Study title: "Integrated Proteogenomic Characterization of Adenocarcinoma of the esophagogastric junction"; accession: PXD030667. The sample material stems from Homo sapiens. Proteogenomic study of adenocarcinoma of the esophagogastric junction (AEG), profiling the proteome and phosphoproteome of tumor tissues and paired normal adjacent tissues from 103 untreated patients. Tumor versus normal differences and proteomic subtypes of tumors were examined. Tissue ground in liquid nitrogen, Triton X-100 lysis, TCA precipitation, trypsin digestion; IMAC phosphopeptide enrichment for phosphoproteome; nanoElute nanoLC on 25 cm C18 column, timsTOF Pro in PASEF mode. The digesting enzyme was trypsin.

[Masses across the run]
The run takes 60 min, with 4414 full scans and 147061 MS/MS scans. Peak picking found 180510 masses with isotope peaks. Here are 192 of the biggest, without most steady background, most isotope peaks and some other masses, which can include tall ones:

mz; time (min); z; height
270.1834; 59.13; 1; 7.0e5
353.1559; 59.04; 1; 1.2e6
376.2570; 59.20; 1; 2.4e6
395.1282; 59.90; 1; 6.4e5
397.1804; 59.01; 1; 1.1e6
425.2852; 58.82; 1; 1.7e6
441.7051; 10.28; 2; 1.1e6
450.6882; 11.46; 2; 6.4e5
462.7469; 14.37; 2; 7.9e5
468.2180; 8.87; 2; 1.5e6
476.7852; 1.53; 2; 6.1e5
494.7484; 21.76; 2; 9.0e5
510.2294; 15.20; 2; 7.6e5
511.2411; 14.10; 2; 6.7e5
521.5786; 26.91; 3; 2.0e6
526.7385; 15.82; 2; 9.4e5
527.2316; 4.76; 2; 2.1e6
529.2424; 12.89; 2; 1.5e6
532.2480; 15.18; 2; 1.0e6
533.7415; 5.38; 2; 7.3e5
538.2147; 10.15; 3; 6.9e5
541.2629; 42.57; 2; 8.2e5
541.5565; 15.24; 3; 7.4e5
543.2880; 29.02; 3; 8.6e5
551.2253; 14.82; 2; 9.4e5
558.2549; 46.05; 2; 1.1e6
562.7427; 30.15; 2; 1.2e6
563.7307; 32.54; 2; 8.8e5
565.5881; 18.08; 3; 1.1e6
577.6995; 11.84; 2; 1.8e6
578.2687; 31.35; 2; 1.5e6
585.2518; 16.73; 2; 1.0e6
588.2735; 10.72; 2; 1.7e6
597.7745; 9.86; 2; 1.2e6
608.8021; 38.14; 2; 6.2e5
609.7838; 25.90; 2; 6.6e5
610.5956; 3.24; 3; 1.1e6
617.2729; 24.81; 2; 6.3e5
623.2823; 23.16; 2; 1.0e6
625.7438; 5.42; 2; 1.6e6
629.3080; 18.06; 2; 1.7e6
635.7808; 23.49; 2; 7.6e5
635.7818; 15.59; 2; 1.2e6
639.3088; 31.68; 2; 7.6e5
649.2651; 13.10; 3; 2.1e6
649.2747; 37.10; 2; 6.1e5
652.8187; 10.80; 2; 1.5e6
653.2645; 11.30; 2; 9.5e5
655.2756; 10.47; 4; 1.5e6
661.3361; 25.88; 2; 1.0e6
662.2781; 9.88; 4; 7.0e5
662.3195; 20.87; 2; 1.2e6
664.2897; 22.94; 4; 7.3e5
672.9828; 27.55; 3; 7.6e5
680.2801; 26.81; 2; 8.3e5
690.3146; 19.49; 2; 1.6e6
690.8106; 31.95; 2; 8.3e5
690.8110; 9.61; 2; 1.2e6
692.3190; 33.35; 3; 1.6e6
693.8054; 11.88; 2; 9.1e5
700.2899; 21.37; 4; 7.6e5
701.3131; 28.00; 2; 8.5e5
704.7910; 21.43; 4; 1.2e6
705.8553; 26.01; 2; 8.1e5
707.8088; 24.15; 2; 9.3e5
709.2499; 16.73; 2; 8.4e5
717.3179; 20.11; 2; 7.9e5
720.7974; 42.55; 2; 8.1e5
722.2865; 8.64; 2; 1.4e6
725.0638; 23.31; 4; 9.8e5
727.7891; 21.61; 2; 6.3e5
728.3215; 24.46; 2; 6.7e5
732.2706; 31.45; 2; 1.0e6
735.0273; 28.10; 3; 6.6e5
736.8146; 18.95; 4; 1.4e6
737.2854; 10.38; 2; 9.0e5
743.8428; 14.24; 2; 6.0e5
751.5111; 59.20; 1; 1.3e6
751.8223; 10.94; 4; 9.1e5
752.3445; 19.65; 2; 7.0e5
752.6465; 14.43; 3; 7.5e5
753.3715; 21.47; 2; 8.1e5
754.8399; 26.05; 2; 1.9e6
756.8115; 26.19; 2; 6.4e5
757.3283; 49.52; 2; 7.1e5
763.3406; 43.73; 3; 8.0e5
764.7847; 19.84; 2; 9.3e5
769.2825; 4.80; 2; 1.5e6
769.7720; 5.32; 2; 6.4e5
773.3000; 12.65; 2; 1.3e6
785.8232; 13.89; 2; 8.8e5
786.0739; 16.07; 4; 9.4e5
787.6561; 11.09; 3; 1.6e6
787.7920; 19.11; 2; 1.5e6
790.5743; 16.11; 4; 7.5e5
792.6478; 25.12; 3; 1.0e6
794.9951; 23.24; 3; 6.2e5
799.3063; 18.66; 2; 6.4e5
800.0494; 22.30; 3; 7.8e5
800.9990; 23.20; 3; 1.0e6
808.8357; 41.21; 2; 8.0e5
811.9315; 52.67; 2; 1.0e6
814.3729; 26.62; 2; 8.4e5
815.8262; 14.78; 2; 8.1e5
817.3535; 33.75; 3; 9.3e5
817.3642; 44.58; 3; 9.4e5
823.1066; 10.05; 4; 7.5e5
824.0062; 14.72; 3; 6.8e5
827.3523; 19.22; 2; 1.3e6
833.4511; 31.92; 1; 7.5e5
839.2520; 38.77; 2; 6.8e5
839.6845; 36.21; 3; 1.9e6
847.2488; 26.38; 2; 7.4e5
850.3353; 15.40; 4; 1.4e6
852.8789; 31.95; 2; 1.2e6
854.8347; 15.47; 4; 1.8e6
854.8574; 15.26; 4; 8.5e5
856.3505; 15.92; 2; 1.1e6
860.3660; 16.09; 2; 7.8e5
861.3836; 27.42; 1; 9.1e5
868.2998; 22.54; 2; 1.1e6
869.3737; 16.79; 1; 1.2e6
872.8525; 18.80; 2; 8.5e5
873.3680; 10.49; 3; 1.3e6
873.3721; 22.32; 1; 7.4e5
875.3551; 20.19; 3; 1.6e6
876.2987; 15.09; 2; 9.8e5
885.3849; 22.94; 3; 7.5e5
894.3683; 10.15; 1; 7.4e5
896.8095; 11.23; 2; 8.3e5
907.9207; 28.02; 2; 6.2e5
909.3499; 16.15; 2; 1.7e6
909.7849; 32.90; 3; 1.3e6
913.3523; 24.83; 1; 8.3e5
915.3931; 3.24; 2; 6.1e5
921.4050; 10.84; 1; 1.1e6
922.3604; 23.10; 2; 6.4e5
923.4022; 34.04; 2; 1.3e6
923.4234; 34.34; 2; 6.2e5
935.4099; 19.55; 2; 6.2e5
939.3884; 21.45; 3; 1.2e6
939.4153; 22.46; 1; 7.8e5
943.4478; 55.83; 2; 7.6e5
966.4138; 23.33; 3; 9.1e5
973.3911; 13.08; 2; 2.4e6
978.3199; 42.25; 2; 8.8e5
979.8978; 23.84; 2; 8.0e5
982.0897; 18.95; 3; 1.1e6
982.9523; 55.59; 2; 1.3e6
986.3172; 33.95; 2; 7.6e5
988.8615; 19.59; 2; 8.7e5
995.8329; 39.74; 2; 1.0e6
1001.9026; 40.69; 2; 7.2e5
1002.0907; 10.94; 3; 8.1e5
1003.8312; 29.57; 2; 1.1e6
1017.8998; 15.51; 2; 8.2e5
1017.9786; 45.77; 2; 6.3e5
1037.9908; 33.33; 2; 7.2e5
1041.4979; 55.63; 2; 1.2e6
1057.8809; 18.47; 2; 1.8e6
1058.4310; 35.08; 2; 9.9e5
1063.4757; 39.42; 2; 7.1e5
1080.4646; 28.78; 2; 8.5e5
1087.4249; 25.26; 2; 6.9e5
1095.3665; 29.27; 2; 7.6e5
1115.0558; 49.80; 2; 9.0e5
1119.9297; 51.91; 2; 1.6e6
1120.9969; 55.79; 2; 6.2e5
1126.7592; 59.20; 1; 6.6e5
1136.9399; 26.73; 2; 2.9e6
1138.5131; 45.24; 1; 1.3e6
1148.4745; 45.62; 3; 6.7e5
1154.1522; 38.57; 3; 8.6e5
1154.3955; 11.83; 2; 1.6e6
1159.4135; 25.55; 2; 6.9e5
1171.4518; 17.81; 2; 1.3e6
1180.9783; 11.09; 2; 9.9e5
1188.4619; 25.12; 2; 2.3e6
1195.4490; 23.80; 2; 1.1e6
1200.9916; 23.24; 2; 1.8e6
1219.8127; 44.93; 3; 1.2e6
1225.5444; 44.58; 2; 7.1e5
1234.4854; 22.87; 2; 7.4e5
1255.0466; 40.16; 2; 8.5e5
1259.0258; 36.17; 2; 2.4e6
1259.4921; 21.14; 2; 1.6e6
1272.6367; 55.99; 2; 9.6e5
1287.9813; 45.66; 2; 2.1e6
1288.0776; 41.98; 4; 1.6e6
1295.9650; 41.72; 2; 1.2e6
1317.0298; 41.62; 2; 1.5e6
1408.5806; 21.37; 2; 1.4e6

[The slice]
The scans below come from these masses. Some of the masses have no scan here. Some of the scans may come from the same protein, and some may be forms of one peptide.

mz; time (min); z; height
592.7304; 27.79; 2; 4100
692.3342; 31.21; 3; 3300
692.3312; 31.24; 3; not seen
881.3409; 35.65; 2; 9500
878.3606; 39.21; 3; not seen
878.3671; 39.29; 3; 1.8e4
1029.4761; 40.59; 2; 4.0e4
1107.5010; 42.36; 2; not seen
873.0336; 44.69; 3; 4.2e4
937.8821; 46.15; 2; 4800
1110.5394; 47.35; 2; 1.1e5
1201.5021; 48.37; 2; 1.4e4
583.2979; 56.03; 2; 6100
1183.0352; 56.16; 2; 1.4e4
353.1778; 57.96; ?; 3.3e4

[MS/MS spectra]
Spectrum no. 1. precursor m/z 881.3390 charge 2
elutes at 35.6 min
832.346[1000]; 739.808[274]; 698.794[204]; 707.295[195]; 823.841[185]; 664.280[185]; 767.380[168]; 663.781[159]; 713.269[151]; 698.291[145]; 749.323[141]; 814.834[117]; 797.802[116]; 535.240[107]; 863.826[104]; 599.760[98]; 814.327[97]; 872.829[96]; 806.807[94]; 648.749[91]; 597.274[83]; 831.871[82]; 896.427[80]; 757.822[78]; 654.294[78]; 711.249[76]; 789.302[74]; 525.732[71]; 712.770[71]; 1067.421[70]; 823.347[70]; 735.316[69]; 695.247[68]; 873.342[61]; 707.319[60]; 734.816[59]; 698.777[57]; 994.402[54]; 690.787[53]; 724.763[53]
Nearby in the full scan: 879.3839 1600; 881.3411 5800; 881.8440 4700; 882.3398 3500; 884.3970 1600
Proposed peptide: S[Phospho]KDHFGLEGDEESTM
Probability: 99%
Other candidates: nothing close
Marked peaks:
832.346[1000] prec-H3PO4(2+); 739.808[274] ?; 698.794[204] ?; 707.295[195] b13-H3PO4(2+); 823.841[185] ?; 664.280[185] b12-H3PO4(2+) isotope; 767.380[168] b7-H3PO4; 663.781[159] b12-H3PO4(2+); 713.269[151] ?; 698.291[145] ?; 749.323[141] ?; 814.834[117] ?; 797.802[116] b14-H2O(2+); 535.240[107] ?; 863.826[104] ?; 599.760[98] ?; 814.327[97] ?; 872.829[96] prec-NH3(2+); 806.807[94] b14(2+); 648.749[91] ?; 597.274[83] b5-H3PO4; 831.871[82] ?; 896.427[80] b8-H3PO4; 757.822[78] b14-H3PO4(2+); 654.294[78] b6-H3PO4; 711.249[76] y6; 789.302[74] ?; 525.732[71] ?; 712.770[71] b12(2+); 1067.421[70] y10; 823.347[70] ?; 735.316[69] ?; 695.247[68] b5; 873.342[61] ?; 707.319[60] ?; 734.816[59] ?; 698.777[57] ?; 994.402[54] b8; 690.787[53] ?; 724.763[53] ?

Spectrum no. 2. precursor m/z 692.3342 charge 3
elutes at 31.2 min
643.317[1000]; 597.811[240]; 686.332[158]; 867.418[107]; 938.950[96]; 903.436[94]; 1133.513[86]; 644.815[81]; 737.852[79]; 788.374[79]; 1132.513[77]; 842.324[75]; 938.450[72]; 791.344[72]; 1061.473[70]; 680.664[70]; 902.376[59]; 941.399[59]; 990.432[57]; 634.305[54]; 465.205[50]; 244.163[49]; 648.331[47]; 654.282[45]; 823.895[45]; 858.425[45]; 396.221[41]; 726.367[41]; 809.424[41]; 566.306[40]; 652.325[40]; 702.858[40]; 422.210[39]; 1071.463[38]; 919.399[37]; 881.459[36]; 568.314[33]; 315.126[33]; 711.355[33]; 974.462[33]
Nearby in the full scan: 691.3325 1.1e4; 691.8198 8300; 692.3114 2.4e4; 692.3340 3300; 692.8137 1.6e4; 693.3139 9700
Proposed peptide: QAAASATQTIAAAQHAAST[Phospho]PK
Probability: 60%
Other candidates: QAAASATQTIAAAQHAAS[Phospho]TPK, probability 40%
Marked peaks for the leading candidate:
643.317[1000] ?; 597.811[240] ?; 686.332[158] prec-H2O(3+); 867.418[107] y17(2+); 938.950[96] y19(2+) isotope; 903.436[94] ?; 1133.513[86] y11 isotope; 644.815[81] ?; 737.852[79] y14(2+); 788.374[79] y15(2+); 1132.513[77] y11; 842.324[75] ?; 938.450[72] y19(2+); 791.344[72] y7; 1061.473[70] y10; 680.664[70] ?; 902.376[59] y8-NH3; 941.399[59] ?; 990.432[57] y9; 634.305[54] ?; 465.205[50] ?; 244.163[49] y2; 648.331[47] ?; 654.282[45] y6; 823.895[45] y16(2+); 858.425[45] ?; 396.221[41] ?; 726.367[41] ?; 809.424[41] ?; 566.306[40] ?; 652.325[40] ?; 702.858[40] ?; 422.210[39] ?; 1071.463[38] ?; 919.399[37] y8; 881.459[36] ?; 568.314[33] ?; 315.126[33] ?; 711.355[33] b15(2+); 974.462[33] ?

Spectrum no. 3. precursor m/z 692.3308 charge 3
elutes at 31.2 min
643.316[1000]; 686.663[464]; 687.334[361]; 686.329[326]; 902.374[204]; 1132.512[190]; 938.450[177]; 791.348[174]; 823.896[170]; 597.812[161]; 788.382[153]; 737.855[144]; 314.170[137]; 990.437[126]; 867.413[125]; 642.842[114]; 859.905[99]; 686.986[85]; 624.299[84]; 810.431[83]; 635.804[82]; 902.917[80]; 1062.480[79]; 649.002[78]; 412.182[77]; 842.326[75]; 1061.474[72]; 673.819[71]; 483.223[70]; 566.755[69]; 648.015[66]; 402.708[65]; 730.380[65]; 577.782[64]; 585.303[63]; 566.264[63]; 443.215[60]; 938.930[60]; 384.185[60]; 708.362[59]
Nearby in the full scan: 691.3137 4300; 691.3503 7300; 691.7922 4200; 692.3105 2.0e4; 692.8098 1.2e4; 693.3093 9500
Proposed peptide: QAAASATQTIAAAQHAAST[Phospho]PK
Probability: 50%
Other candidates: QAAASATQTIAAAQHAAS[Phospho]TPK, probability 45%
Marked peaks for the leading candidate:
643.316[1000] ?; 686.663[464] prec-NH3(3+); 687.334[361] ?; 686.329[326] prec-H2O(3+); 902.374[204] y8-NH3; 1132.512[190] y11; 938.450[177] y19(2+); 791.348[174] y7; 823.896[170] y16(2+); 597.812[161] ?; 788.382[153] y15(2+); 737.855[144] y14(2+); 314.170[137] ?; 990.437[126] y9; 867.413[125] y17(2+); 642.842[114] ?; 859.905[99] ?; 686.986[85] ?; 624.299[84] ?; 810.431[83] ?; 635.804[82] ?; 902.917[80] ?; 1062.480[79] y10 isotope; 649.002[78] ?; 412.182[77] b5-NH3; 842.326[75] ?; 1061.474[72] y10; 673.819[71] y13(2+); 483.223[70] b6-NH3; 566.755[69] y11(2+); 648.015[66] ?; 402.708[65] ?; 730.380[65] ?; 577.782[64] ?; 585.303[63] ?; 566.264[63] ?; 443.215[60] ?; 938.930[60] ?; 384.185[60] ?; 708.362[59] ?

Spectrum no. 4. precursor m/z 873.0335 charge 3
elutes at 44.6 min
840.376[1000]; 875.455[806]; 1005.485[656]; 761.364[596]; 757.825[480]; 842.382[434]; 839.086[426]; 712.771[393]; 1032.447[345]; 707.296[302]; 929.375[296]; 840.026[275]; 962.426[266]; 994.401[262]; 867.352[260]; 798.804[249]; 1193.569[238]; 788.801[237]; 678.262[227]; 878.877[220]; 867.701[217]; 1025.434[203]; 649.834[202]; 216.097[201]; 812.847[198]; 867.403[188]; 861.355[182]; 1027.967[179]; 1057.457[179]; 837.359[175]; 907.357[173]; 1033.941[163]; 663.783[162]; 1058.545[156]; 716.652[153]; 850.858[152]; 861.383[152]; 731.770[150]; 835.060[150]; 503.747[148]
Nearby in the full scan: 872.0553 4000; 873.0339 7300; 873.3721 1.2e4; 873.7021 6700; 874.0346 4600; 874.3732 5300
Proposed peptide: S[Phospho]KDHFGLEGDEESTMLEDSVSPK
Probability: 60%
Other candidates: nothing close
Marked peaks:
840.376[1000] prec-H3PO4(3+); 875.455[806] ?; 1005.485[656] y9; 761.364[596] y7; 757.825[480] b14-H3PO4(2+); 842.382[434] ?; 839.086[426] ?; 712.771[393] b12(2+); 1032.447[345] ?; 707.296[302] b13-H3PO4(2+); 929.375[296] ?; 840.026[275] ?; 962.426[266] ?; 994.401[262] b8; 867.352[260] prec-NH3(3+); 798.804[249] ?; 1193.569[238] y11; 788.801[237] ?; 678.262[227] ?; 878.877[220] ?; 867.701[217] ?; 1025.434[203] ?; 649.834[202] ?; 216.097[201] ?; 812.847[198] ?; 867.403[188] ?; 861.355[182] ?; 1027.967[179] ?; 1057.457[179] ?; 837.359[175] ?; 907.357[173] ?; 1033.941[163] ?; 663.783[162] b12-H3PO4(2+); 1058.545[156] ?; 716.652[153] ?; 850.858[152] ?; 861.383[152] ?; 731.770[150] ?; 835.060[150] ?; 503.747[148] ?

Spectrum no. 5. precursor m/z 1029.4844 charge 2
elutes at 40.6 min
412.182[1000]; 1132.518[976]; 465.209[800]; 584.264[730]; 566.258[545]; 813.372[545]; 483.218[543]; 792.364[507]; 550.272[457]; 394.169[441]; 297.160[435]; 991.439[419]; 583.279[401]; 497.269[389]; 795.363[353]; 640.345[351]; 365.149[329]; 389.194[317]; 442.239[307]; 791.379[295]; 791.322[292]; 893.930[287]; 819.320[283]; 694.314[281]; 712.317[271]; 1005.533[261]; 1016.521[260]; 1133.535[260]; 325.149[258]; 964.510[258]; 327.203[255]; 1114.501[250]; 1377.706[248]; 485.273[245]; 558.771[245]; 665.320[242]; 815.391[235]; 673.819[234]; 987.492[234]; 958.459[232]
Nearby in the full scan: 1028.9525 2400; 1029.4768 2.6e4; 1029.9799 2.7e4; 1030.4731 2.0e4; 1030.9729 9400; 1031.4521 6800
Proposed peptide: [Gln->pyro-Glu]-QAAASATQTIAAAQHAAST[Phospho]PK
Probability: 50%
Other candidates: [Gln->pyro-Glu]-QAAASATQTIAAAQHAAS[Phospho]TPK, probability 40%
Marked peaks for the leading candidate:
412.182[1000] b5; 1132.518[976] y11; 465.209[800] b6-H2O; 584.264[730] b7; 566.258[545] b7-H2O; 813.372[545] b9; 483.218[543] b6; 792.364[507] ?; 550.272[457] ?; 394.169[441] b5-H2O; 297.160[435] ?; 991.439[419] ?; 583.279[401] ?; 497.269[389] ?; 795.363[353] b9-H2O; 640.345[351] ?; 365.149[329] ?; 389.194[317] ?; 442.239[307] ?; 791.379[295] ?; 791.322[292] ?; 893.930[287] y18-H2O(2+); 819.320[283] ?; 694.314[281] b8-H2O; 712.317[271] b8; 1005.533[261] ?; 1016.521[260] ?; 1133.535[260] ?; 325.149[258] b4; 964.510[258] ?; 327.203[255] y3-H3PO4; 1114.501[250] y11-H2O; 1377.706[248] ?; 485.273[245] y5-H3PO4; 558.771[245] ?; 665.320[242] y13-NH3(2+); 815.391[235] y16-NH3(2+); 673.819[234] y13(2+); 987.492[234] ?; 958.459[232] ?

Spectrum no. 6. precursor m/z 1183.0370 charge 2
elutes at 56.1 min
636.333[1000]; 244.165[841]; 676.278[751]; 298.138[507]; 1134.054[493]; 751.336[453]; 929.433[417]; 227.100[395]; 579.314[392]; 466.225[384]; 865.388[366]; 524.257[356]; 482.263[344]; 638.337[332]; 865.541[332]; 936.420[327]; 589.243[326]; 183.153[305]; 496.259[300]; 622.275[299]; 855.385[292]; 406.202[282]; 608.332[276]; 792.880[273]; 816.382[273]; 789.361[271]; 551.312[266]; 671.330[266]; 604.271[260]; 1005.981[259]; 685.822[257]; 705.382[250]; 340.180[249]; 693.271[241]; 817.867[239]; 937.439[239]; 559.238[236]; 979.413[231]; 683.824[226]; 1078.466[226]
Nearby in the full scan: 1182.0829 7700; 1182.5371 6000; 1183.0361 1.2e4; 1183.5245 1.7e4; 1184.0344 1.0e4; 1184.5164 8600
Proposed peptide: IPEAPAGPPS[Phospho]DFGLFLSDDDPK
Probability: 90%
Other candidates: nothing close
Marked peaks:
636.333[1000] b7; 244.165[841] y2; 676.278[751] y6; 298.138[507] int PEA; 1134.054[493] prec-H3PO4(2+); 751.336[453] ?; 929.433[417] ?; 227.100[395] ?; 579.314[392] b6; 466.225[384] ?; 865.388[366] ?; 524.257[356] ?; 482.263[344] ?; 638.337[332] ?; 865.541[332] ?; 936.420[327] y8; 589.243[326] y5; 183.153[305] ?; 496.259[300] ?; 622.275[299] ?; 855.385[292] ?; 406.202[282] ?; 608.332[276] ?; 792.880[273] ?; 816.382[273] y15-H3PO4(2+); 789.361[271] y7; 551.312[266] ?; 671.330[266] ?; 604.271[260] ?; 1005.981[259] ?; 685.822[257] ?; 705.382[250] ?; 340.180[249] b3; 693.271[241] ?; 817.867[239] ?; 937.439[239] ?; 559.238[236] ?; 979.413[231] b10-H2O; 683.824[226] ?; 1078.466[226] ?

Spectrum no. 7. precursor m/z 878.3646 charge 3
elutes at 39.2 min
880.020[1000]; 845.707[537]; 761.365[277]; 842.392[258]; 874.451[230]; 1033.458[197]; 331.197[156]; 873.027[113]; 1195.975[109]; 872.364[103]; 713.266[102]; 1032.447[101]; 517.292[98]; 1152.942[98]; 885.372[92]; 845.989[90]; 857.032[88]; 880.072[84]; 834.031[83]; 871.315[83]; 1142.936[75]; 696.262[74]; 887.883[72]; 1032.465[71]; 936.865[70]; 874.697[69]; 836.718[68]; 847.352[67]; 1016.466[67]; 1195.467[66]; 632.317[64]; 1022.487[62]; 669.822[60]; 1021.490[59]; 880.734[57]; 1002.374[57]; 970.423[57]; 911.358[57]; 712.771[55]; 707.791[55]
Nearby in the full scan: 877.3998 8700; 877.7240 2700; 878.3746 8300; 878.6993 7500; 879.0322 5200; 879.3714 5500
Proposed peptide: S[Phospho]KDHFGLEGDEESTM[Oxidation]LEDSVSPK
Probability: 70%
Other candidates: SKDHFGLEGDEES[Phospho]TM[Oxidation]LEDSVSPK, probability 15%
Marked peaks for the leading candidate:
880.020[1000] ?; 845.707[537] prec-H3PO4(3+); 761.365[277] y7; 842.392[258] ?; 874.451[230] y8; 1033.458[197] ?; 331.197[156] y3; 873.027[113] ?; 1195.975[109] b21(2+) isotope; 872.364[103] prec-H2O(3+); 713.266[102] ?; 1032.447[101] ?; 517.292[98] y5; 1152.942[98] ?; 885.372[92] ?; 845.989[90] ?; 857.032[88] prec-CH4SO(3+); 880.072[84] ?; 834.031[83] ?; 871.315[83] b15-H2O(2+); 1142.936[75] b20-H2O(2+); 696.262[74] ?; 887.883[72] b16-H3PO4(2+); 1032.465[71] ?; 936.865[70] b16(2+); 874.697[69] ?; 836.718[68] ?; 847.352[67] b7-H2O; 1016.466[67] ?; 1195.467[66] b21(2+); 632.317[64] y6; 1022.487[62] y9 isotope; 669.822[60] ?; 1021.490[59] y9; 880.734[57] ?; 1002.374[57] ?; 970.423[57] ?; 911.358[57] ?; 712.771[55] b12(2+); 707.791[55] ?

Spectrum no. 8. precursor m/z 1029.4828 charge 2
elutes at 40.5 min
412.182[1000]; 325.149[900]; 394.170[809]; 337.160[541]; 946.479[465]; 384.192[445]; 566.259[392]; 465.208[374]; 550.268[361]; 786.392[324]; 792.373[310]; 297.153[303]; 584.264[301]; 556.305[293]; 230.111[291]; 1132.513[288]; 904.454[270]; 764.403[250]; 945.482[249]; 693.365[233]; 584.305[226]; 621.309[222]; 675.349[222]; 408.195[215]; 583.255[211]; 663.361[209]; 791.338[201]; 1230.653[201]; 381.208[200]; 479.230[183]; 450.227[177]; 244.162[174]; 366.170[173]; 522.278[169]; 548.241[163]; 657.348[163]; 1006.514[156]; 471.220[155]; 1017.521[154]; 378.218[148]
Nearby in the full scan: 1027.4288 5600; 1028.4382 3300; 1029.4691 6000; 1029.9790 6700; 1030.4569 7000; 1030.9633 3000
Proposed peptide: [Gln->pyro-Glu]-QAAASATQTIAAAQHAAST[Phospho]PK
Probability: 55%
Other candidates: [Gln->pyro-Glu]-QAAASATQTIAAAQHAAS[Phospho]TPK, probability 35%
Marked peaks for the leading candidate:
412.182[1000] b5; 325.149[900] b4; 394.170[809] b5-H2O; 337.160[541] int AQH; 946.479[465] ?; 384.192[445] ?; 566.259[392] b7-H2O; 465.208[374] b6-H2O; 550.268[361] ?; 786.392[324] ?; 792.373[310] ?; 297.153[303] a4; 584.264[301] b7; 556.305[293] y6-H3PO4; 230.111[291] int TQ; 1132.513[288] y11; 904.454[270] ?; 764.403[250] ?; 945.482[249] ?; 693.365[233] y7-H3PO4; 584.305[226] ?; 621.309[222] ?; 675.349[222] ?; 408.195[215] int AAQH; 583.255[211] y5; 663.361[209] ?; 791.338[201] y7; 1230.653[201] ?; 381.208[200] ?; 479.230[183] ?; 450.227[177] ?; 244.162[174] y2; 366.170[173] ?; 522.278[169] ?; 548.241[163] ?; 657.348[163] ?; 1006.514[156] ?; 471.220[155] ?; 1017.521[154] ?; 378.218[148] ?

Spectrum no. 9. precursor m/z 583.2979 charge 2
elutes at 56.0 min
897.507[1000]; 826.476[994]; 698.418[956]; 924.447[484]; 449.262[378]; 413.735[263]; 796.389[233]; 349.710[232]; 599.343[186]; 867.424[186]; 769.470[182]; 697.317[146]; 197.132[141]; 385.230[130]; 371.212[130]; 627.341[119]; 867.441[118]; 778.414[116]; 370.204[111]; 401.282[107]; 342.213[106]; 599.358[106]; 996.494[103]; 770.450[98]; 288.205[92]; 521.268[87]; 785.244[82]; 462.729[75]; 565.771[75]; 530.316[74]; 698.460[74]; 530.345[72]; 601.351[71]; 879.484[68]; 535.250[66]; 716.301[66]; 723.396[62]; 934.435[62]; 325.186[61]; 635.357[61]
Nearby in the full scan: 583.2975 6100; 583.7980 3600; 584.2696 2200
Proposed peptide: GLAGAVS[Phospho]ELLR
Probability: 99%
Other candidates: nothing close
Marked peaks:
897.507[1000] y9-H3PO4; 826.476[994] y8-H3PO4; 698.418[956] y6-H3PO4; 924.447[484] y8; 449.262[378] y9-H3PO4(2+); 413.735[263] y8-H3PO4(2+); 796.389[233] y6; 349.710[232] y6-H3PO4(2+); 599.343[186] ?; 867.424[186] ?; 769.470[182] y7-H3PO4; 697.317[146] y5; 197.132[141] ?; 385.230[130] y7-H3PO4(2+); 371.212[130] ?; 627.341[119] ?; 867.441[118] y7; 778.414[116] ?; 370.204[111] b5; 401.282[107] y3; 342.213[106] a5; 599.358[106] y5-H3PO4; 996.494[103] ?; 770.450[98] ?; 288.205[92] y2; 521.268[87] ?; 785.244[82] ?; 462.729[75] y8(2+); 565.771[75] ?; 530.316[74] y4; 698.460[74] ?; 530.345[72] ?; 601.351[71] ?; 879.484[68] ?; 535.250[66] ?; 716.301[66] ?; 723.396[62] ?; 934.435[62] ?; 325.186[61] ?; 635.357[61] ?

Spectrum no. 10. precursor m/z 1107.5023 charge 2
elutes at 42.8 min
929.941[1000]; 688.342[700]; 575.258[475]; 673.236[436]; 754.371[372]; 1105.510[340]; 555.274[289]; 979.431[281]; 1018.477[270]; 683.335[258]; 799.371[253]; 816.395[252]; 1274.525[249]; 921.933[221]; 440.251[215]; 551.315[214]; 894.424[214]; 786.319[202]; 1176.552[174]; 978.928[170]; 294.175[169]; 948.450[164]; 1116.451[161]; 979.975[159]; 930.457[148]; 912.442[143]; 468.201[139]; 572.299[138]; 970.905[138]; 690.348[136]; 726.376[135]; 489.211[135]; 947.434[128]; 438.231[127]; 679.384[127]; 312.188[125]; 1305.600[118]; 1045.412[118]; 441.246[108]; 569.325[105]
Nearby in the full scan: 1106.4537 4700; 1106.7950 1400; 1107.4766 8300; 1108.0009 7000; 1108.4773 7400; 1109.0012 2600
Proposed peptide: ASVPTIQDQASAMQLS[Phospho]QC[Carbamidomethyl]AK
Probability: 90%
Other candidates: nothing close
Marked peaks:
929.941[1000] y17-H3PO4(2+); 688.342[700] y6-H3PO4; 575.258[475] y5-H3PO4; 673.236[436] y5; 754.371[372] ?; 1105.510[340] y10-H3PO4; 555.274[289] int PTIQD; 979.431[281] y17(2+) isotope; 1018.477[270] y9-H3PO4; 683.335[258] int PTIQDQ; 799.371[253] ?; 816.395[252] y7-H3PO4; 1274.525[249] y11; 921.933[221] ?; 440.251[215] int PTIQ; 551.315[214] b6-H2O; 894.424[214] ?; 786.319[202] y6; 1176.552[174] y11-H3PO4; 978.928[170] y17(2+); 294.175[169] ?; 948.450[164] ?; 1116.451[161] y9; 979.975[159] ?; 930.457[148] ?; 912.442[143] ?; 468.201[139] ?; 572.299[138] ?; 970.905[138] ?; 690.348[136] ?; 726.376[135] ?; 489.211[135] y4-NH3; 947.434[128] y8-H3PO4; 438.231[127] b5-H2O; 679.384[127] b7-H2O; 312.188[125] int PTI; 1305.600[118] ?; 1045.412[118] y8; 441.246[108] ?; 569.325[105] b6

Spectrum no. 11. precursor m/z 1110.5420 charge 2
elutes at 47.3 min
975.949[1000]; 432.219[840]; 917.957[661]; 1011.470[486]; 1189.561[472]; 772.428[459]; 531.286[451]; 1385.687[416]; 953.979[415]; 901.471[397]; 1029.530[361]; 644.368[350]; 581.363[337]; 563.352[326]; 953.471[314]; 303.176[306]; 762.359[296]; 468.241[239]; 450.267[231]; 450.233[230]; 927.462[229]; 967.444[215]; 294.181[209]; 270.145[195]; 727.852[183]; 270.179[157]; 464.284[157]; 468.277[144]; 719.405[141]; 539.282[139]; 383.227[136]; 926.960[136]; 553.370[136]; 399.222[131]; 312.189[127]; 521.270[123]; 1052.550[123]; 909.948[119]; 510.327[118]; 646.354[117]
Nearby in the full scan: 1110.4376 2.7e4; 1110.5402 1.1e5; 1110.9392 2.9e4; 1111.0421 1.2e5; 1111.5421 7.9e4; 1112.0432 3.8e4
Proposed peptide: VVAPTISS[Phospho]PVC[Carbamidomethyl]QEQLVEAGR
Probability: 95%
Other candidates: VVAPTIS[Phospho]SPVC[Carbamidomethyl]QEQLVEAGR, probability 5%
Marked peaks for the leading candidate:
975.949[1000] y17(2+); 432.219[840] y4; 917.957[661] ?; 1011.470[486] y18(2+); 1189.561[472] y10; 772.428[459] y7; 531.286[451] y5; 1385.687[416] y12; 953.979[415] ?; 901.471[397] y8; 1029.530[361] y9; 644.368[350] y6; 581.363[337] b6; 563.352[326] b6-H2O; 953.471[314] ?; 303.176[306] y3; 762.359[296] ?; 468.241[239] ?; 450.267[231] b5-H2O; 450.233[230] ?; 927.462[229] y17-H3PO4(2+) isotope; 967.444[215] y17-NH3(2+); 294.181[209] int PTI-H2O; 270.145[195] int APT; 727.852[183] y13-H3PO4(2+); 270.179[157] b3; 464.284[157] ?; 468.277[144] b5; 719.405[141] ?; 539.282[139] ?; 383.227[136] int APTI; 926.960[136] y17-H3PO4(2+); 553.370[136] a6; 399.222[131] int PTIS; 312.189[127] int PTI; 521.270[123] ?; 1052.550[123] ?; 909.948[119] ?; 510.327[118] ?; 646.354[117] ?

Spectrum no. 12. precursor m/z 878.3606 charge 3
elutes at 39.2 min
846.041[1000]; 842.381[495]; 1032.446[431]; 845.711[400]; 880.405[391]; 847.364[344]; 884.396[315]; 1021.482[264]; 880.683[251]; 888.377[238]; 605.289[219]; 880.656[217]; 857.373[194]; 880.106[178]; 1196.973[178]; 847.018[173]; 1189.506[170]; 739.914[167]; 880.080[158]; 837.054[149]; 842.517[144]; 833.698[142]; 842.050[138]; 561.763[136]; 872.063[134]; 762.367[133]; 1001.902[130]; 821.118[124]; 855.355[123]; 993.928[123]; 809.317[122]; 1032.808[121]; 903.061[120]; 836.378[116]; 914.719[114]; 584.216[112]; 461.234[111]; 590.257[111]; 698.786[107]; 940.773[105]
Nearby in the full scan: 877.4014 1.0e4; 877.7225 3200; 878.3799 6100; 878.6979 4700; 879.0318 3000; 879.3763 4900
Proposed peptide: S[Phospho]KDHFGLEGDEESTM[Oxidation]LEDSVSPK
Probability: 30%
Other candidates: SKDHFGLEGDEESTM[Oxidation]LEDSVS[Phospho]PK, probability 10%; SKDHFGLEGDEES[Phospho]TM[Oxidation]LEDSVSPK, probability 10%; SKDHFGLEGDEESTM[Oxidation]LEDS[Phospho]VSPK, probability 5%
Marked peaks for the leading candidate:
846.041[1000] prec-H3PO4(3+) isotope; 842.381[495] ?; 1032.446[431] ?; 845.711[400] prec-H3PO4(3+); 880.405[391] ?; 847.364[344] b7-H2O; 884.396[315] ?; 1021.482[264] y9; 880.683[251] ?; 888.377[238] ?; 605.289[219] y11(2+); 880.656[217] ?; 857.373[194] ?; 880.106[178] ?; 1196.973[178] ?; 847.018[173] ?; 1189.506[170] ?; 739.914[167] ?; 880.080[158] ?; 837.054[149] ?; 842.517[144] ?; 833.698[142] ?; 842.050[138] ?; 561.763[136] y10(2+); 872.063[134] ?; 762.367[133] ?; 1001.902[130] ?; 821.118[124] ?; 855.355[123] ?; 993.928[123] ?; 809.317[122] ?; 1032.808[121] ?; 903.061[120] ?; 836.378[116] ?; 914.719[114] ?; 584.216[112] ?; 461.234[111] ?; 590.257[111] ?; 698.786[107] ?; 940.773[105] ?

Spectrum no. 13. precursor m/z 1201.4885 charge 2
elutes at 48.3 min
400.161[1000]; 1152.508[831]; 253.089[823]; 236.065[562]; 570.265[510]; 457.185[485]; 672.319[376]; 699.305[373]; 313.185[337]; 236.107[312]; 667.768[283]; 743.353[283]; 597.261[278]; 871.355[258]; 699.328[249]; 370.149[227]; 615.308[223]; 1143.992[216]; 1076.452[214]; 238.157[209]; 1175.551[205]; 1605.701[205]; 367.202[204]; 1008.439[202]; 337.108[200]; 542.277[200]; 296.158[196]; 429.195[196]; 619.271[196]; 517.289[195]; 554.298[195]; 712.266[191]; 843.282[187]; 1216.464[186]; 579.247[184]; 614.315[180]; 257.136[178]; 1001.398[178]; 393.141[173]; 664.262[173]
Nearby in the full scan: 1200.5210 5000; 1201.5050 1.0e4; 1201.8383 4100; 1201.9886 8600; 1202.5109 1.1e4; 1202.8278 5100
Proposed peptide: DHFGLEGDEESTMLEDSVS[Phospho]PK
Probability: 95%
Other candidates: DHFGLEGDEESTMLEDS[Phospho]VSPK, probability 5%
Marked peaks for the leading candidate:
400.161[1000] b3; 1152.508[831] prec-H3PO4(2+); 253.089[823] b2; 236.065[562] ?; 570.265[510] b5; 457.185[485] b4; 672.319[376] ?; 699.305[373] b6; 313.185[337] y3-H3PO4; 236.107[312] ?; 667.768[283] ?; 743.353[283] y7-H3PO4; 597.261[278] y5; 871.355[258] b8; 699.328[249] ?; 370.149[227] ?; 615.308[223] ?; 1143.992[216] ?; 1076.452[214] ?; 238.157[209] ?; 1175.551[205] y11-H3PO4; 1605.701[205] y15-H3PO4; 367.202[204] ?; 1008.439[202] ?; 337.108[200] ?; 542.277[200] ?; 296.158[196] ?; 429.195[196] ?; 619.271[196] ?; 517.289[195] ?; 554.298[195] ?; 712.266[191] ?; 843.282[187] ?; 1216.464[186] b11; 579.247[184] y5-H2O; 614.315[180] y6-H3PO4; 257.136[178] ?; 1001.398[178] ?; 393.141[173] ?; 664.262[173] ?

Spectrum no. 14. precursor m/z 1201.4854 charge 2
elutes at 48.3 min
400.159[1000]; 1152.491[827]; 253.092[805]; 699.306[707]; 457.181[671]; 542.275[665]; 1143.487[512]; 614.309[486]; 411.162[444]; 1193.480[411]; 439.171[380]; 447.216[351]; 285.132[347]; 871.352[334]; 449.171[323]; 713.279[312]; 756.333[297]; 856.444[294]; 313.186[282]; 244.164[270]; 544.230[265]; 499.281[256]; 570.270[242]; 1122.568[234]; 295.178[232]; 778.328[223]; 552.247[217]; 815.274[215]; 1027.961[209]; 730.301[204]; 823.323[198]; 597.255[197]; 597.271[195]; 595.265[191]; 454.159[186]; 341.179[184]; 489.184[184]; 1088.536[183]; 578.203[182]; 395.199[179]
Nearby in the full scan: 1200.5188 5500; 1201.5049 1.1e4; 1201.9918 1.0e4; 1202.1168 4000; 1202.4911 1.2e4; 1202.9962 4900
The same precursor as scan 13 and at about the same time. The peaks in common include that scan's b2, b3, b4, b5, b6, b8 and y5.
Proposed peptide: DHFGLEGDEESTMLEDSVS[Phospho]PK
Probability: 98%
Other candidates: nothing close
Marked peaks:
400.159[1000] b3; 1152.491[827] prec-H3PO4(2+); 253.092[805] b2; 699.306[707] b6; 457.181[671] b4; 542.275[665] ?; 1143.487[512] ?; 614.309[486] y6-H3PO4; 411.162[444] y3; 1193.480[411] ?; 439.171[380] b4-H2O; 447.216[351] ?; 285.132[347] int HF; 871.352[334] b8; 449.171[323] int ESTM; 713.279[312] ?; 756.333[297] b7; 856.444[294] y8-H3PO4; 313.186[282] y3-H3PO4; 244.164[270] y2; 544.230[265] ?; 499.281[256] y5-H3PO4; 570.270[242] b5; 1122.568[234] ?; 295.178[232] ?; 778.328[223] ?; 552.247[217] b5-H2O; 815.274[215] ?; 1027.961[209] ?; 730.301[204] ?; 823.323[198] y7-H2O; 597.255[197] y5; 597.271[195] ?; 595.265[191] ?; 454.159[186] ?; 341.179[184] ?; 489.184[184] ?; 1088.536[183] y10-H3PO4; 578.203[182] ?; 395.199[179] ?

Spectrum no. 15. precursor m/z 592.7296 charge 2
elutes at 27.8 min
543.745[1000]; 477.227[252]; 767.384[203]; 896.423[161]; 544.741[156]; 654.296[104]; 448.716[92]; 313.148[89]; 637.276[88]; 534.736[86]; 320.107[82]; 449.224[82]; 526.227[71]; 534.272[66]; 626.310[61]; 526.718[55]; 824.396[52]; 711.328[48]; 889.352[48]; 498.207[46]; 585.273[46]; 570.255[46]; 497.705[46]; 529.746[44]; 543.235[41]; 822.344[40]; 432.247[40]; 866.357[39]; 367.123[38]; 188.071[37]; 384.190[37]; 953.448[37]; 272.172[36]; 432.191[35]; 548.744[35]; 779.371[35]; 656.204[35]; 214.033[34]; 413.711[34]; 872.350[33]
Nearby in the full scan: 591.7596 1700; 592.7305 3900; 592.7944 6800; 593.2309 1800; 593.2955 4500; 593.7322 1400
Proposed peptide: S[Phospho]KDHFGLEGD
Probability: 99%
Other candidates: nothing close
Marked peaks:
543.745[1000] prec-H3PO4(2+); 477.227[252] b9-H3PO4(2+); 767.384[203] b7-H3PO4; 896.423[161] b8-H3PO4; 544.741[156] ?; 654.296[104] b6-H3PO4; 448.716[92] b8-H3PO4(2+); 313.148[89] b3-H3PO4; 637.276[88] y6; 534.736[86] ?; 320.107[82] y3; 449.224[82] ?; 526.227[71] ?; 534.272[66] ?; 626.310[61] ?; 526.718[55] ?; 824.396[52] ?; 711.328[48] ?; 889.352[48] y8; 498.207[46] b8(2+) isotope; 585.273[46] ?; 570.255[46] ?; 497.705[46] b8(2+); 529.746[44] ?; 543.235[41] ?; 822.344[40] ?; 432.247[40] ?; 866.357[39] ?; 367.123[38] ?; 188.071[37] ?; 384.190[37] b7-H3PO4(2+); 953.448[37] b9-H3PO4; 272.172[36] ?; 432.191[35] ?; 548.744[35] ?; 779.371[35] ?; 656.204[35] ?; 214.033[34] ?; 413.711[34] ?; 872.350[33] ?

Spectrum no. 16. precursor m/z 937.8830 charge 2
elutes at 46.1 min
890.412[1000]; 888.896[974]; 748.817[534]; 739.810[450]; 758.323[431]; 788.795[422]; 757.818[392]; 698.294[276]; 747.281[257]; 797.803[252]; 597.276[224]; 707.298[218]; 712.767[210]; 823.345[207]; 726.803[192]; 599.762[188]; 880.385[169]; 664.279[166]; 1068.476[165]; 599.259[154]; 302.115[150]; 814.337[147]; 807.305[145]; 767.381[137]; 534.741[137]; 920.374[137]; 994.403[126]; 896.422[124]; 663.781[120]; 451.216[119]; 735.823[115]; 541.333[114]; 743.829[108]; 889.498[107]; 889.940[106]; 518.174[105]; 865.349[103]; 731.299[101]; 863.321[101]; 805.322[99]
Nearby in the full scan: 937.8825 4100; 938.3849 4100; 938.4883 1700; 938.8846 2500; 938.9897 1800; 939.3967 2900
Proposed peptide: S[Phospho]KDHFGLEGDEESTML
Probability: 99%
Other candidates: nothing close
Marked peaks:
890.412[1000] ?; 888.896[974] prec-H3PO4(2+); 748.817[534] ?; 739.810[450] ?; 758.323[431] b14-H3PO4(2+) isotope; 788.795[422] ?; 757.818[392] b14-H3PO4(2+); 698.294[276] ?; 747.281[257] b13-H2O(2+); 797.803[252] b14-H2O(2+); 597.276[224] b5-H3PO4; 707.298[218] b13-H3PO4(2+); 712.767[210] b12(2+); 823.345[207] b15-H3PO4(2+); 726.803[192] ?; 599.762[188] b11-H3PO4(2+) isotope; 880.385[169] ?; 664.279[166] b12-H3PO4(2+) isotope; 1068.476[165] b10-H3PO4; 599.259[154] b11-H3PO4(2+); 302.115[150] ?; 814.337[147] ?; 807.305[145] ?; 767.381[137] b7-H3PO4; 534.741[137] b10-H3PO4(2+); 920.374[137] ?; 994.403[126] b8; 896.422[124] b8-H3PO4; 663.781[120] b12-H3PO4(2+); 451.216[119] y4; 735.823[115] ?; 541.333[114] ?; 743.829[108] ?; 889.498[107] ?; 889.940[106] ?; 518.174[105] ?; 865.349[103] b7; 731.299[101] ?; 863.321[101] b15-H2O(2+); 805.322[99] ?

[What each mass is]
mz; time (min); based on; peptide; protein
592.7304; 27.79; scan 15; S[Phospho]KDHFGLEGD; TLN1
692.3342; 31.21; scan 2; QAAASATQTIAAAQHAAST[Phospho]PK (site uncertain); TLN1
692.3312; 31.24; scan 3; QAAASATQTIAAAQHAAST[Phospho]PK (site uncertain); TLN1
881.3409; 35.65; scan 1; S[Phospho]KDHFGLEGDEESTM; TLN1
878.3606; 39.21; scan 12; S[Phospho]KDHFGLEGDEESTM[Oxidation]LEDSVSPK (only a guess); TLN1, if the peptide is right
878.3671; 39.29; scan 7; S[Phospho]KDHFGLEGDEESTM[Oxidation]LEDSVSPK (site uncertain); TLN1
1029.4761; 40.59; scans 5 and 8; [Gln->pyro-Glu]-QAAASATQTIAAAQHAAST[Phospho]PK (site uncertain); TLN1
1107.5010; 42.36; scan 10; ASVPTIQDQASAMQLS[Phospho]QC[Carbamidomethyl]AK; TLN1
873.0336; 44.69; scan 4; S[Phospho]KDHFGLEGDEESTMLEDSVSPK (uncertain); TLN1, if the peptide is right
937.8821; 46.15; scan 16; S[Phospho]KDHFGLEGDEESTML; TLN1
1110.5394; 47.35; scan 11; VVAPTISS[Phospho]PVC[Carbamidomethyl]QEQLVEAGR (site uncertain); TLN1
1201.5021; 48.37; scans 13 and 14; DHFGLEGDEESTMLEDSVS[Phospho]PK; TLN1
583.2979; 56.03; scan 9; GLAGAVS[Phospho]ELLR; TLN1
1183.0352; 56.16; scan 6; IPEAPAGPPS[Phospho]DFGLFLSDDDPK; TLN1
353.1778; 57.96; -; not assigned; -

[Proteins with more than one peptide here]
- Scans 1, 2, 3, 5, 6, 7, 8, 9, 10, 11, 13, 14, 15 and 16: 10 peptides of Talin-1 (TLN1, Q9Y490). These scans cover residues 36-57, 405-427, 614-624, 722-741, 923-943 and 1006-1025 of its 2541 residues. Scans 4 and 12 may belong here too.